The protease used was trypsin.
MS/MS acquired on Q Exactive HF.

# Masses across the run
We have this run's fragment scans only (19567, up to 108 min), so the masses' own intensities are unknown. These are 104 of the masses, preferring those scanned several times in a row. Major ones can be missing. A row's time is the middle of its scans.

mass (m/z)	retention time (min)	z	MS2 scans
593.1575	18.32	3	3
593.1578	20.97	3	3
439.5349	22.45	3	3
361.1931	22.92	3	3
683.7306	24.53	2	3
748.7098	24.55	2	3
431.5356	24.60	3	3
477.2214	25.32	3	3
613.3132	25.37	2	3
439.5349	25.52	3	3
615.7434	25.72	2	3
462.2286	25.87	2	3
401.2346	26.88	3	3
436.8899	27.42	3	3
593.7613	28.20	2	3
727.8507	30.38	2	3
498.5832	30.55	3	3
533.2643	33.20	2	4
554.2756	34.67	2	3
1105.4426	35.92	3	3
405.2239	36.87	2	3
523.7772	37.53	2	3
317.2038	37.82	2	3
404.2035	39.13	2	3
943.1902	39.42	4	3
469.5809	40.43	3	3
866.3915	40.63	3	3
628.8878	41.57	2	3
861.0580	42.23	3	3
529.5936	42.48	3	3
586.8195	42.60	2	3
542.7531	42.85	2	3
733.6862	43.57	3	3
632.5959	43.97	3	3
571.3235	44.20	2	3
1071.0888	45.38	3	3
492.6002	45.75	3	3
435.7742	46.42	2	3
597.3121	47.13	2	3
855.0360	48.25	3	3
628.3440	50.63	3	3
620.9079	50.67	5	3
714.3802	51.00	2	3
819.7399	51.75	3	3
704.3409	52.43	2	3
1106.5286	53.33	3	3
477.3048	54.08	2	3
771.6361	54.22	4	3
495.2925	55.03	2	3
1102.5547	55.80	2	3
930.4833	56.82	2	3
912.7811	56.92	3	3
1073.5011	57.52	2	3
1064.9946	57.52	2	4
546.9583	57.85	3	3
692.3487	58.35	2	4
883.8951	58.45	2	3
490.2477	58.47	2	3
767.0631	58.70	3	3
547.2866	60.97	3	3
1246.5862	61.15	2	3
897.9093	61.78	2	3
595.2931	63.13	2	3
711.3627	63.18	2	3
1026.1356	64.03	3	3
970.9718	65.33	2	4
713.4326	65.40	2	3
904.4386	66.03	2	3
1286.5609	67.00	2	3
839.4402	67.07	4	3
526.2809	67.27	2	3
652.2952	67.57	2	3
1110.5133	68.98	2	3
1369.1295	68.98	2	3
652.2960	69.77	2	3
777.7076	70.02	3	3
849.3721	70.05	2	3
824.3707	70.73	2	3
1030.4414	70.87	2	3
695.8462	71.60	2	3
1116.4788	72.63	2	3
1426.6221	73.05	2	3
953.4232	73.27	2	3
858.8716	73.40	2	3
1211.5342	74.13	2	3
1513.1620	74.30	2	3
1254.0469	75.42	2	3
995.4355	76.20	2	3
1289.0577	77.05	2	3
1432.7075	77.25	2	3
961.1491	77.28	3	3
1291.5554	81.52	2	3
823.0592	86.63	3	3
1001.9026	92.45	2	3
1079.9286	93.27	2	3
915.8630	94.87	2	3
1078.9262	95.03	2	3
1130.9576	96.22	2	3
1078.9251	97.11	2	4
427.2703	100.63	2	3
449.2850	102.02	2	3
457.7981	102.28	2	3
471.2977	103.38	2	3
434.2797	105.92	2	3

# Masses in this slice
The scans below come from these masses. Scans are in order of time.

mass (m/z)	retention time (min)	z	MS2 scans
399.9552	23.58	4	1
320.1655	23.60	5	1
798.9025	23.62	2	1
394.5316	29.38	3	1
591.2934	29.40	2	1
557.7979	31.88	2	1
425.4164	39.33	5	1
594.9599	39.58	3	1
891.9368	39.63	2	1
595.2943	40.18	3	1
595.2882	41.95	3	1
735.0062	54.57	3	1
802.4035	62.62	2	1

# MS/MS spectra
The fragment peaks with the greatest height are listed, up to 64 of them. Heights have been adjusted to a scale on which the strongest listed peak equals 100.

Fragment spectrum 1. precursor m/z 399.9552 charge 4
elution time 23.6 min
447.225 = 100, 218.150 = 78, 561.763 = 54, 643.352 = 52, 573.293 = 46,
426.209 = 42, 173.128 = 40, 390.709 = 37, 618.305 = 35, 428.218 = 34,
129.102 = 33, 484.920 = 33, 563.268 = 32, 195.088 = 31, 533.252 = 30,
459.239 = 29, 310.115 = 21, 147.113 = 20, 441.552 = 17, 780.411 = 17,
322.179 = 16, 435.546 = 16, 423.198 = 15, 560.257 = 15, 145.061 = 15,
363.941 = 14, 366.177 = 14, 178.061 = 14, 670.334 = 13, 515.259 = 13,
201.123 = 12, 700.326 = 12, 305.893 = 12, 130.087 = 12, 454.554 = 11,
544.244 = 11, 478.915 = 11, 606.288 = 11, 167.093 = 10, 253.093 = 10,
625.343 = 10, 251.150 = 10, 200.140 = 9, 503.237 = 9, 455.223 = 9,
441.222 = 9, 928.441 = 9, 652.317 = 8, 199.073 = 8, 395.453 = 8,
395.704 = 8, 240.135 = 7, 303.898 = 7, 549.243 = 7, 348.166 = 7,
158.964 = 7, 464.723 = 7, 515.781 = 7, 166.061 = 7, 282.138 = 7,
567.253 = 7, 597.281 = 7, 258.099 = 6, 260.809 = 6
Proposed sequence: GSLGHDIHHPRGDAK
Reliability: 0.99
Marked peaks: 147.11 = y1, 218.15 = y2, 167.09 = y3++, 643.35 = y6, 322.18 = y6++, 780.41 = y7, 390.71 = y7++, 260.81 = y7+++, 459.24 = y8++, 515.78 = y9++, 573.29 = y10++, 428.22 = y11+++, 670.33 = y12++, 447.23 = y12+++, 484.92 = y13+++, 363.94 = y13++++, 145.06 = b2, 567.25 = b6, 129.10 = y1-H2O, 130.09 = y1-NH3, 200.14 = y2-H2O, 201.12 = y2-NH3, 625.34 = y6-H2O, 240.14 = b3-H2O, 549.24 = b6-H2O, 395.45 = prec-H2O++++, 195.09 = internal GH, 251.15 = internal IH, 253.09 = internal HD, 310.12 = internal GHD, 366.18 = internal HDI, 423.20 = internal LGHD, 426.21 = internal PRGD, 503.24 = internal HDIH, 395.70 = prec-H2O++++ isotope

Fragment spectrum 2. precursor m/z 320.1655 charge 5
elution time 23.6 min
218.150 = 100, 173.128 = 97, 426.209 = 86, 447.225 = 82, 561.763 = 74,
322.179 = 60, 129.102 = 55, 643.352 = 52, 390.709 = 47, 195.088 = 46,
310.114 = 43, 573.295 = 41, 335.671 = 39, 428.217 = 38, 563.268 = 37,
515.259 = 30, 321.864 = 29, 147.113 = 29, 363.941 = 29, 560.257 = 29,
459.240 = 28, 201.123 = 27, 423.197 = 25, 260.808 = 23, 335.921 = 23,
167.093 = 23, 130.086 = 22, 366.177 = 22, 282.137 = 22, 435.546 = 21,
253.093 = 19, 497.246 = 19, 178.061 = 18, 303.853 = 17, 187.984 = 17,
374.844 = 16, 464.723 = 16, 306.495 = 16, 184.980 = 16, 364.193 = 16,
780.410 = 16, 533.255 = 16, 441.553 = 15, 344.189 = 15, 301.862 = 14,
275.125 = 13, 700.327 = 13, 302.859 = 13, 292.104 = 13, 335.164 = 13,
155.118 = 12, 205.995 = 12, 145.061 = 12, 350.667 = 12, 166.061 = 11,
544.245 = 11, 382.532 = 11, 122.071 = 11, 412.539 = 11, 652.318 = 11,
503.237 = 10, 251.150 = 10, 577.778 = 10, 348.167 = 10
The same neutral mass as scan 1, in a different charge state and at about the same time. Shared peaks include that scan's y6++, y7, y7++, y7+++, y8++, y10++, y11+++ and y12+++.
Proposed sequence: GSLGHDIHHPRGDAK
Reliability: 0.99
Marked peaks: 147.11 = y1, 218.15 = y2, 167.09 = y3++, 643.35 = y6, 322.18 = y6++, 780.41 = y7, 390.71 = y7++, 260.81 = y7+++, 459.24 = y8++, 306.50 = y8+++, 344.19 = y9+++, 573.30 = y10++, 382.53 = y10+++, 428.22 = y11+++, 447.23 = y12+++, 145.06 = b2, 129.10 = y1-H2O, 130.09 = y1-NH3, 201.12 = y2-NH3, 275.13 = b6-H2O++, 310.11 = internal GHD, 366.18 = internal HDI, 423.20 = internal LGHD, 426.21 = internal PRGD, 497.25 = internal PRGDA, 503.24 = internal HDIH

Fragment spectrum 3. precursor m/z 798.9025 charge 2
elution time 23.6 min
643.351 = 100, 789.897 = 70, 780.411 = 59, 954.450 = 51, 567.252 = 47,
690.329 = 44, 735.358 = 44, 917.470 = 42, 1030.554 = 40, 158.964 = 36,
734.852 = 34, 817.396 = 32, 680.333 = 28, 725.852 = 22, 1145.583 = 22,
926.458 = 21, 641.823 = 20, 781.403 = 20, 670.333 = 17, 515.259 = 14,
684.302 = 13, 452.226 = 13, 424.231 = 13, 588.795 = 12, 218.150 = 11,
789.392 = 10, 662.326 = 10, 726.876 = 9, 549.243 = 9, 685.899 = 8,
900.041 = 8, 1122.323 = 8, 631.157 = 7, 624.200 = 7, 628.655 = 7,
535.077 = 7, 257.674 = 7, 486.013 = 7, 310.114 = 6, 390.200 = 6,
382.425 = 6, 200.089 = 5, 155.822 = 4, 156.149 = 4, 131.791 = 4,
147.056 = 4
Same neutral mass as scan 2, at another charge and at about the same time. Shared peaks include scan 2's y2, y6 and y7.
Proposed sequence: GSLGHDIHHPRGDAK
Reliability: 0.99
Marked peaks: 218.15 = y2, 390.20 = y4, 643.35 = y6, 780.41 = y7, 917.47 = y8, 1030.55 = y9, 1145.58 = y10, 641.82 = y11++, 670.33 = y12++, 726.88 = y13++, 452.23 = b5, 567.25 = b6, 680.33 = b7, 817.40 = b8, 954.45 = b9, 690.33 = b13++, 725.85 = b14++, 549.24 = b6-H2O, 662.33 = b7-H2O, 424.23 = a5, 926.46 = a9, 789.90 = prec-H2O++, 310.11 = internal GHD

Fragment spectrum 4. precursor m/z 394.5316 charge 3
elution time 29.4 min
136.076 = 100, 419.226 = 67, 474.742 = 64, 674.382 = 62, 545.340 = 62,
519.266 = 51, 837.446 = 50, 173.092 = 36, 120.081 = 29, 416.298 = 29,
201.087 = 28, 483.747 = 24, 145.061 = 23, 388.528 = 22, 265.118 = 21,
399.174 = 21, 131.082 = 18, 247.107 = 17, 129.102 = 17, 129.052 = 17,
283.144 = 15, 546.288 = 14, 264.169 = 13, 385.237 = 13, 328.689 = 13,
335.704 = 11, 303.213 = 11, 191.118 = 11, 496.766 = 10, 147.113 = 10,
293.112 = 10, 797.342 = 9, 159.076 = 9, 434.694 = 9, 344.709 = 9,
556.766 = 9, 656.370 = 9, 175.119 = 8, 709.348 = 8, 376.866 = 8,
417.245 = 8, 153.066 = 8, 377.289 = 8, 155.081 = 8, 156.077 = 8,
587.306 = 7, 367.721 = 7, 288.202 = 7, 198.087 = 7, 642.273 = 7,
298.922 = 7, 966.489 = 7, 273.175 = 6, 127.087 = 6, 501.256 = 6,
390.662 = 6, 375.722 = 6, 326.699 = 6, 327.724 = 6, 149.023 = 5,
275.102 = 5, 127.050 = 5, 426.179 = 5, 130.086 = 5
Proposed sequence: GSAEYEELRK
Reliability: 0.99
Marked peaks: 147.11 = y1, 303.21 = y2, 416.30 = y3, 545.34 = y4, 273.18 = y4++, 674.38 = y5, 837.45 = y6, 419.23 = y6++, 966.49 = y7, 483.75 = y7++, 519.27 = y8++, 145.06 = b2, 129.10 = y1-H2O, 130.09 = y1-NH3, 264.17 = y4-H2O++, 656.37 = y5-H2O, 328.69 = y5-H2O++, 474.74 = y7-H2O++, 127.05 = b2-H2O, 198.09 = b3-H2O, 388.53 = prec-H2O+++, 131.08 = internal SA-CO, 159.08 = internal SA, 173.09 = internal AE-CO, 201.09 = internal AE, 265.12 = internal EY-CO, 275.10 = internal EY-H2O, 293.11 = internal EY, 136.08 = imm Y

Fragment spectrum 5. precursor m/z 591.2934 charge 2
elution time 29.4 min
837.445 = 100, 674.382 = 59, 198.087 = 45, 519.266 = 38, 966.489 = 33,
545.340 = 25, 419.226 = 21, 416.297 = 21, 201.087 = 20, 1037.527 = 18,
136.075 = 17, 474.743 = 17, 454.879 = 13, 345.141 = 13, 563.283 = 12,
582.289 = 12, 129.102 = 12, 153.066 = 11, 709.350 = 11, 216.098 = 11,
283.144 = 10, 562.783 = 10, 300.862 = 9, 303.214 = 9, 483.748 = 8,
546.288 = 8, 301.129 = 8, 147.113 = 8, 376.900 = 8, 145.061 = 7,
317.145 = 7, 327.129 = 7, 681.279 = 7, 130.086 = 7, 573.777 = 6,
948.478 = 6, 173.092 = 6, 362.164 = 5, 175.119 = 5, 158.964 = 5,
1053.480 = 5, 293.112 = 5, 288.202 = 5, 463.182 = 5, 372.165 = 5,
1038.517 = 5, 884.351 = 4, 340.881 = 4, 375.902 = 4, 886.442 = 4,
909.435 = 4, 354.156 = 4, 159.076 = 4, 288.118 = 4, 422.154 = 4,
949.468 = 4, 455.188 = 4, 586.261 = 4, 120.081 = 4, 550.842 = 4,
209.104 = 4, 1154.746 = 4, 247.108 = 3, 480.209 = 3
Same neutral mass as scan 4, at another charge and at about the same time. Shared peaks include that scan's y3, y4, y5, y6, y6++, y7, y7++ and y8++.
Proposed sequence: GSAEYEELRK
Reliability: 0.99
Marked peaks: 147.11 = y1, 303.21 = y2, 416.30 = y3, 545.34 = y4, 674.38 = y5, 837.45 = y6, 419.23 = y6++, 966.49 = y7, 483.75 = y7++, 1037.53 = y8, 519.27 = y8++, 562.78 = y9++, 145.06 = b2, 216.10 = b3, 345.14 = b4, 129.10 = y1-H2O, 130.09 = y1-NH3, 948.48 = y7-H2O, 949.47 = y7-NH3, 474.74 = y7-H2O++, 198.09 = b3-H2O, 327.13 = b4-H2O, 317.15 = a4, 582.29 = prec-H2O++, 159.08 = internal SA, 173.09 = internal AE-CO, 201.09 = internal AE, 288.12 = internal SAE, 293.11 = internal EY, 422.15 = internal EYE, 136.08 = imm Y, 563.28 = y9++ isotope

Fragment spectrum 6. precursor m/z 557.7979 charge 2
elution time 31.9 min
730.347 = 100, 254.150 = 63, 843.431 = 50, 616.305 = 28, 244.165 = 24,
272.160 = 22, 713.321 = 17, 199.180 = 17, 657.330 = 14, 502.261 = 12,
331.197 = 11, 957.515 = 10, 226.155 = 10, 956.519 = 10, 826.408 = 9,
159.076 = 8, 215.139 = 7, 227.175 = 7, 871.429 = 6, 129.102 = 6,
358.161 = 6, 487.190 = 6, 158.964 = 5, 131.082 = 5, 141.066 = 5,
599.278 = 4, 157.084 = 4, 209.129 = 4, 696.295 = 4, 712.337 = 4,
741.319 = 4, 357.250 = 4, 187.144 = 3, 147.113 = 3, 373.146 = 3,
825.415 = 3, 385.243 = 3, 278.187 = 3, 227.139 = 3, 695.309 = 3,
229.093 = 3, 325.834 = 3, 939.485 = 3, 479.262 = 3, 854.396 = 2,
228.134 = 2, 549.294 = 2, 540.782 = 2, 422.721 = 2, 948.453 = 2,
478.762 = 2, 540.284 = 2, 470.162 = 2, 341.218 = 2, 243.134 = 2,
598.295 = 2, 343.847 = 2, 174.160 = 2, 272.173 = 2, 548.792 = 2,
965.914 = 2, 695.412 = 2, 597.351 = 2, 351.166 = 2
Proposed sequence: GTLLNNGNSPK
Reliability: 0.99
Marked peaks: 147.11 = y1, 244.17 = y2, 331.20 = y3, 502.26 = y5, 616.31 = y6, 730.35 = y7, 843.43 = y8, 956.52 = y9, 478.76 = y9++, 159.08 = b2, 272.16 = b3, 385.24 = b4, 871.43 = b9, 129.10 = y1-H2O, 226.16 = y2-H2O, 227.14 = y2-NH3, 598.30 = y6-H2O, 599.28 = y6-NH3, 712.34 = y7-H2O, 713.32 = y7-NH3, 825.42 = y8-H2O, 826.41 = y8-NH3, 939.49 = y9-NH3, 141.07 = b2-H2O, 254.15 = b3-H2O, 854.40 = b9-NH3, 131.08 = a2, 357.25 = a4, 548.79 = prec-H2O++, 187.14 = internal TL-CO, 199.18 = internal LL-CO, 215.14 = internal TL, 227.18 = internal LL, 228.13 = internal LN, 229.09 = internal NN, 341.22 = internal LLN, 373.15 = internal NGNS, 479.26 = y9++ isotope, 549.29 = prec-H2O++ isotope, 957.52 = y9 isotope

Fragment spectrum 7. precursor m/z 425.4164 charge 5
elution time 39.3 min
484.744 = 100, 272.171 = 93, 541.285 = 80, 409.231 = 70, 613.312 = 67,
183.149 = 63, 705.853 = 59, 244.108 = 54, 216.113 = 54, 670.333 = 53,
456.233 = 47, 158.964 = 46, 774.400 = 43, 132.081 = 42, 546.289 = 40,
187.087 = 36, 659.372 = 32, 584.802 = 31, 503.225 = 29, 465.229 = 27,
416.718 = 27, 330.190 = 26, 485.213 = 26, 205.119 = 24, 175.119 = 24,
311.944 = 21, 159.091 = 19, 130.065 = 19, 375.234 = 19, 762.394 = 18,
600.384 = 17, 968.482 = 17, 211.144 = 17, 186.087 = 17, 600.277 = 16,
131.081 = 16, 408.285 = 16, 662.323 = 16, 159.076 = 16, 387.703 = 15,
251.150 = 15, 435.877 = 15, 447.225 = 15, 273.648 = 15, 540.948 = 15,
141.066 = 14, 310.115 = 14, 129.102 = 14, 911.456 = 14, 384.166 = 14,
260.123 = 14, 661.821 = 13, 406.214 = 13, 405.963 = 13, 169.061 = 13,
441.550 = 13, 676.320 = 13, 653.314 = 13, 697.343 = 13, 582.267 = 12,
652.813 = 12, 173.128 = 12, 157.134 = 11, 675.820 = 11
Proposed sequence: GWSATPIANGSLGHDIHHPR
Reliability: 0.99
Marked peaks: 175.12 = y1, 272.17 = y2, 409.23 = y3, 205.12 = y3++, 546.29 = y4, 273.65 = y4++, 659.37 = y5, 330.19 = y5++, 774.40 = y6, 387.70 = y6++, 911.46 = y7, 456.23 = y7++, 968.48 = y8, 484.74 = y8++, 541.29 = y9++, 584.80 = y10++, 613.31 = y11++, 670.33 = y12++, 447.23 = y12+++, 705.85 = y13++, 762.39 = y14++, 540.95 = y15+++, 244.11 = b2, 503.23 = b5, 600.28 = b6, 661.82 = y12-NH3++, 697.34 = y13-NH3++, 384.17 = b4-H2O, 485.21 = b5-H2O, 582.27 = b6-H2O, 216.11 = a2, 131.08 = internal SA-CO, 141.07 = internal SA-H2O, 159.08 = internal SA, 183.15 = internal PI-CO, 186.09 = internal AN, 211.14 = internal PI, 251.15 = internal IH, 260.12 = internal SAT, 310.12 = internal GHD, 159.09 = imm W, 662.32 = y12-NH3++ isotope

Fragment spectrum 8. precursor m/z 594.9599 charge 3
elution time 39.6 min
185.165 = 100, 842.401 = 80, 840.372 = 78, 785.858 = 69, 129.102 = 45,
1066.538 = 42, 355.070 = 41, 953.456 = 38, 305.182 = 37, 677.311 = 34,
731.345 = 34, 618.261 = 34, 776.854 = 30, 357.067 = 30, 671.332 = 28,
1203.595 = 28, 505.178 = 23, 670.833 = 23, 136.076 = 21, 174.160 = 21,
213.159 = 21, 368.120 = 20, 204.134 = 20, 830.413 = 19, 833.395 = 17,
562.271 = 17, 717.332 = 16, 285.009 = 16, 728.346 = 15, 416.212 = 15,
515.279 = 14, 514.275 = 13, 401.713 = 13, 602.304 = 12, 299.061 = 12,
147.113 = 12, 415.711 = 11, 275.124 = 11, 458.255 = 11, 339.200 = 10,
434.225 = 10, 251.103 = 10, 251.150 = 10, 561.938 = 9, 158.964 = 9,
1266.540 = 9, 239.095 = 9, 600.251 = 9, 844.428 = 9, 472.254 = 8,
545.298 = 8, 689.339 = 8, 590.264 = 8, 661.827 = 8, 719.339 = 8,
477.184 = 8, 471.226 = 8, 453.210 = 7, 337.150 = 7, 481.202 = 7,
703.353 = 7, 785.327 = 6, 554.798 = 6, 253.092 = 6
Proposed sequence: VLDDHHLIYNEETGK
Reliability: 0.99
Marked peaks: 147.11 = y1, 204.13 = y2, 305.18 = y3, 434.23 = y4, 677.31 = y6, 840.37 = y7, 953.46 = y8, 1066.54 = y9, 1203.60 = y10, 602.30 = y10++, 670.83 = y11++, 728.35 = y12++, 785.86 = y13++, 842.40 = y14++, 561.94 = y14+++, 213.16 = b2, 717.33 = b6, 830.41 = b7, 415.71 = b7++, 472.25 = b8++, 129.10 = y1-H2O, 416.21 = y4-H2O, 661.83 = y11-H2O++, 719.34 = y12-H2O++, 776.85 = y13-H2O++, 833.40 = y14-H2O++, 185.17 = a2, 689.34 = a6, 251.15 = internal HL, 253.09 = internal DH, 275.12 = internal HH, 368.12 = internal DDH, 481.20 = internal LDDH, 505.18 = internal DDHH, 136.08 = imm Y, 562.27 = y14+++ isotope, 671.33 = y11++ isotope

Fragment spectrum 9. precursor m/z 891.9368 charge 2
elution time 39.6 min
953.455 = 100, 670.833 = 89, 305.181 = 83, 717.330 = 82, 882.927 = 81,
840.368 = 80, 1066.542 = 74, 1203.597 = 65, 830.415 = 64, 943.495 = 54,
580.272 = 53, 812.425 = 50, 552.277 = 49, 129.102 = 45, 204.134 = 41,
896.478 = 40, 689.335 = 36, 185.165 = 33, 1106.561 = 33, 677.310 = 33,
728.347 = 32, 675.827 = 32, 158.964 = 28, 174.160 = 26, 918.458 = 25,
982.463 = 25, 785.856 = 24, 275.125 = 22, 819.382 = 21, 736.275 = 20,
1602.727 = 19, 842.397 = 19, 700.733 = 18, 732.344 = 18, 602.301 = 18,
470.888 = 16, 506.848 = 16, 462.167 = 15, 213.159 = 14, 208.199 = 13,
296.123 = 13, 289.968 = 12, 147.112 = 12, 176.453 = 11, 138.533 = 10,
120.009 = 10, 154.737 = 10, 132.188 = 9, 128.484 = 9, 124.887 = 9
Same neutral mass as scan 8, in a different charge state and at about the same time. The peaks in common include scan 8's y8, y9, y10, y10++, y11++, y12++, y13++ and y14++.
Proposed sequence: VLDDHHLIYNEETGK
Reliability: 0.99
Marked peaks: 147.11 = y1, 204.13 = y2, 305.18 = y3, 677.31 = y6, 840.37 = y7, 953.46 = y8, 1066.54 = y9, 1203.60 = y10, 602.30 = y10++, 670.83 = y11++, 728.35 = y12++, 785.86 = y13++, 842.40 = y14++, 213.16 = b2, 580.27 = b5, 717.33 = b6, 830.42 = b7, 943.50 = b8, 1106.56 = b9, 129.10 = y1-H2O, 185.17 = a2, 552.28 = a5, 689.34 = a6, 882.93 = prec-H2O++, 275.13 = internal HH

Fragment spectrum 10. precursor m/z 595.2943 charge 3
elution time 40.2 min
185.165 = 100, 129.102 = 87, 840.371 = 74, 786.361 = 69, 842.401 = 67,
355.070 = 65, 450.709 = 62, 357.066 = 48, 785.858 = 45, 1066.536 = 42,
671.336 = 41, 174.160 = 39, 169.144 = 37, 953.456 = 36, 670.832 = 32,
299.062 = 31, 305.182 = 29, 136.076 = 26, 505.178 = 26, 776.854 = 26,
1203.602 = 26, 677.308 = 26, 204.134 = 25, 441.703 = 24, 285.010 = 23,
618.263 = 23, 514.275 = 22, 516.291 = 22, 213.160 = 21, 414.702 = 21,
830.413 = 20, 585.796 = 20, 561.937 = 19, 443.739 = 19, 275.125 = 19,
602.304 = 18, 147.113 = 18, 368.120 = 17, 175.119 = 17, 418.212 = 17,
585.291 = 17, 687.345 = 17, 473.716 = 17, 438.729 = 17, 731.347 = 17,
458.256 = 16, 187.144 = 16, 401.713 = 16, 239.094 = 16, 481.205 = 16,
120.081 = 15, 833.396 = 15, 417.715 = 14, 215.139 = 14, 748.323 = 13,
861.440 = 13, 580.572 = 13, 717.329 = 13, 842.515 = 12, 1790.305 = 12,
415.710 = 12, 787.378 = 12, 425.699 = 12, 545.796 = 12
Proposed sequence: VLDDHHLIYNEETGK as its M+1 isotope
Reliability: 0.99
Marked peaks: 147.11 = y1, 204.13 = y2, 305.18 = y3, 677.31 = y6, 840.37 = y7, 953.46 = y8, 1066.54 = y9, 1203.60 = y10, 602.30 = y10++, 670.83 = y11++, 785.86 = y13++, 842.40 = y14++, 561.94 = y14+++, 213.16 = b2, 717.33 = b6, 830.41 = b7, 415.71 = b7++, 129.10 = y1-H2O, 776.85 = y13-H2O++, 833.40 = y14-H2O++, 185.17 = a2, 368.12 = internal DDH, 481.21 = internal LDDH, 505.18 = internal DDHH, 136.08 = imm Y, 671.34 = y11++ isotope, 786.36 = y13++ isotope

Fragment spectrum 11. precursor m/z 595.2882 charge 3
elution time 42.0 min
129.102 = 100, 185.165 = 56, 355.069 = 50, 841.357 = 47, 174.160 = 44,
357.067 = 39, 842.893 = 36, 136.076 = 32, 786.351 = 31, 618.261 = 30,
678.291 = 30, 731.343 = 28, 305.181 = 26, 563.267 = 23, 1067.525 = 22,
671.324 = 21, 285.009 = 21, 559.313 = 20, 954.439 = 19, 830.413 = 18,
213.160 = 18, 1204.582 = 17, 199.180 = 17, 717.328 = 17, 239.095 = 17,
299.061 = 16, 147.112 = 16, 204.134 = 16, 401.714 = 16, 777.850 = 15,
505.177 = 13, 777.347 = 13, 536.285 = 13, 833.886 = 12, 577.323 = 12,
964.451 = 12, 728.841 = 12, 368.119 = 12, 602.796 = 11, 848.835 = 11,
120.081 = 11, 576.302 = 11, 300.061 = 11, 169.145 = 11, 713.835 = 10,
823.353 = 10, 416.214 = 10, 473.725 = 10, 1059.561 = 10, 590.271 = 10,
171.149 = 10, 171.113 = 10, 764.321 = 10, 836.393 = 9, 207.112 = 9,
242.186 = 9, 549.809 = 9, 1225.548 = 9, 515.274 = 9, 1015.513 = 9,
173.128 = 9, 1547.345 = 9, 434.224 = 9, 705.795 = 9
Compared with scan 9, the neutral mass is about 0.98 Da heavier. Shared peaks include that scan's b2, b6, b7, y1, y2 and y3. Moved by the same mass: that scan's y6 to 678.29, y7 to 841.36, y8 to 954.44, y9 to 1067.53, y10 to 1204.58.
Proposed sequence: VLDDHHLIYN(+0.98)EETGK
Reliability: 0.99
Marked peaks: 147.11 = y1, 204.13 = y2, 305.18 = y3, 434.22 = y4, 563.27 = y5, 678.29 = y6, 841.36 = y7, 954.44 = y8, 1067.53 = y9, 1204.58 = y10, 602.80 = y10++, 671.32 = y11++, 728.84 = y12++, 786.35 = y13++, 842.89 = y14++, 213.16 = b2, 717.33 = b6, 830.41 = b7, 129.10 = y1-H2O, 416.21 = y4-H2O, 823.35 = y7-H2O, 777.35 = y13-H2O++, 833.89 = y14-H2O++, 185.17 = a2, 368.12 = internal DDH, 505.18 = internal DDHH, 136.08 = imm Y, 777.85 = y13-H2O++ isotope

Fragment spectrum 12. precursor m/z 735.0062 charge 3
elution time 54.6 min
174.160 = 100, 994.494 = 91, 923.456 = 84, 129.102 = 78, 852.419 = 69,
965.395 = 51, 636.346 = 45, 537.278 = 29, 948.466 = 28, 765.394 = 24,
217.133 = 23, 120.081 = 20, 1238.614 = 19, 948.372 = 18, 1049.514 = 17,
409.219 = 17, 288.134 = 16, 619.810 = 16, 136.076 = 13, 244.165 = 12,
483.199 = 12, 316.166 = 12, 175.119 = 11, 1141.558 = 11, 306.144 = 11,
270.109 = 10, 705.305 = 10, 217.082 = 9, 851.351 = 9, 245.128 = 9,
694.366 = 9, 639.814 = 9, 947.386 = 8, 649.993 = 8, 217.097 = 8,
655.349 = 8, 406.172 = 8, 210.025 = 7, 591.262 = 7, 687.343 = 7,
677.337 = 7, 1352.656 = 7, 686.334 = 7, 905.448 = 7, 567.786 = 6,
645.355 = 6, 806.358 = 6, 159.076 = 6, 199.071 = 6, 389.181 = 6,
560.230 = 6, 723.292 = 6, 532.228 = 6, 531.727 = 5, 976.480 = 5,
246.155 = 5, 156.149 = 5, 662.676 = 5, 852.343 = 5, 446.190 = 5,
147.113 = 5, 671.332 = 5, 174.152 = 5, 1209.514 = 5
Proposed sequence: ASEGTNYQNPFAASEVQYAR
Reliability: 0.99
Marked peaks: 175.12 = y1, 246.16 = y2, 409.22 = y3, 537.28 = y4, 636.35 = y5, 765.39 = y6, 852.42 = y7, 923.46 = y8, 994.49 = y9, 1141.56 = y10, 1238.61 = y11, 619.81 = y11++, 1352.66 = y12, 159.08 = b2, 446.19 = b5, 560.23 = b6, 723.29 = b7, 851.35 = b8, 965.40 = b9, 1209.51 = b11, 905.45 = y8-H2O, 976.48 = y9-H2O, 270.11 = b3-H2O, 947.39 = b9-H2O, 948.37 = b9-NH3, 199.07 = internal SE-H2O, 217.08 = internal SE, 217.13 = internal PF-CO, 245.13 = internal PF, 316.17 = internal PFA, 406.17 = internal NYQ, 120.08 = imm F, 136.08 = imm Y

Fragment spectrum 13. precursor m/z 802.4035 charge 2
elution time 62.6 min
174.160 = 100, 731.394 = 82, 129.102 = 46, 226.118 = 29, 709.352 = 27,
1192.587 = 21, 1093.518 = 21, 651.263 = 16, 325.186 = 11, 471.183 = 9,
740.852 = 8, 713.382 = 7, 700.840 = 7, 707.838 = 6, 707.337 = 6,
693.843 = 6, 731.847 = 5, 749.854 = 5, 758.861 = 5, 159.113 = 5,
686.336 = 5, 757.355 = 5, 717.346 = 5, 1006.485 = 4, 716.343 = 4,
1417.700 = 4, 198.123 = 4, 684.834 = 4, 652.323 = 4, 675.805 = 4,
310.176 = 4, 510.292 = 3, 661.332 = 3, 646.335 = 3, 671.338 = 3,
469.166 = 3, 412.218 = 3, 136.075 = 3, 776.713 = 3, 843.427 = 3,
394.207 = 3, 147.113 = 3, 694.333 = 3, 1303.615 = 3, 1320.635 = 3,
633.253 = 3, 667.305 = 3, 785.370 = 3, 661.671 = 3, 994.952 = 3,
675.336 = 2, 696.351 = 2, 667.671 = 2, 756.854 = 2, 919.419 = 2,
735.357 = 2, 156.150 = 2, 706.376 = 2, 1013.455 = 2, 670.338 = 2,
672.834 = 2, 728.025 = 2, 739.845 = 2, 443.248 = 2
Proposed sequence: SVPQVSYFADSLYK
Reliability: 0.99
Marked peaks: 147.11 = y1, 310.18 = y2, 510.29 = y4, 696.35 = y6, 843.43 = y7, 1006.49 = y8, 1093.52 = y9, 1192.59 = y10, 1320.64 = y11, 1417.70 = y12, 709.35 = y12++, 412.22 = b4, 129.10 = y1-H2O, 1303.62 = y11-NH3, 700.84 = y12-NH3++, 394.21 = b4-H2O, 159.11 = a2, 325.19 = internal VPQ, 136.08 = imm Y

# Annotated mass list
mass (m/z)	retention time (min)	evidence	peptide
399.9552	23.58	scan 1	GSLGHDIHHPRGDAK
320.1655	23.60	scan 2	GSLGHDIHHPRGDAK
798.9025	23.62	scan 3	GSLGHDIHHPRGDAK
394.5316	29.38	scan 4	GSAEYEELRK
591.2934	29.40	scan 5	GSAEYEELRK
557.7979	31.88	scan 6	GTLLNNGNSPK
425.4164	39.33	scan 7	GWSATPIANGSLGHDIHHPR
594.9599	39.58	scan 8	VLDDHHLIYNEETGK
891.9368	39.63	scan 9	VLDDHHLIYNEETGK
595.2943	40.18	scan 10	VLDDHHLIYNEETGK as its M+1 isotope
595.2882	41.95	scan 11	VLDDHHLIYN(+0.98)EETGK
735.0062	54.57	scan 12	ASEGTNYQNPFAASEVQYAR
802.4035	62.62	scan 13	SVPQVSYFADSLYK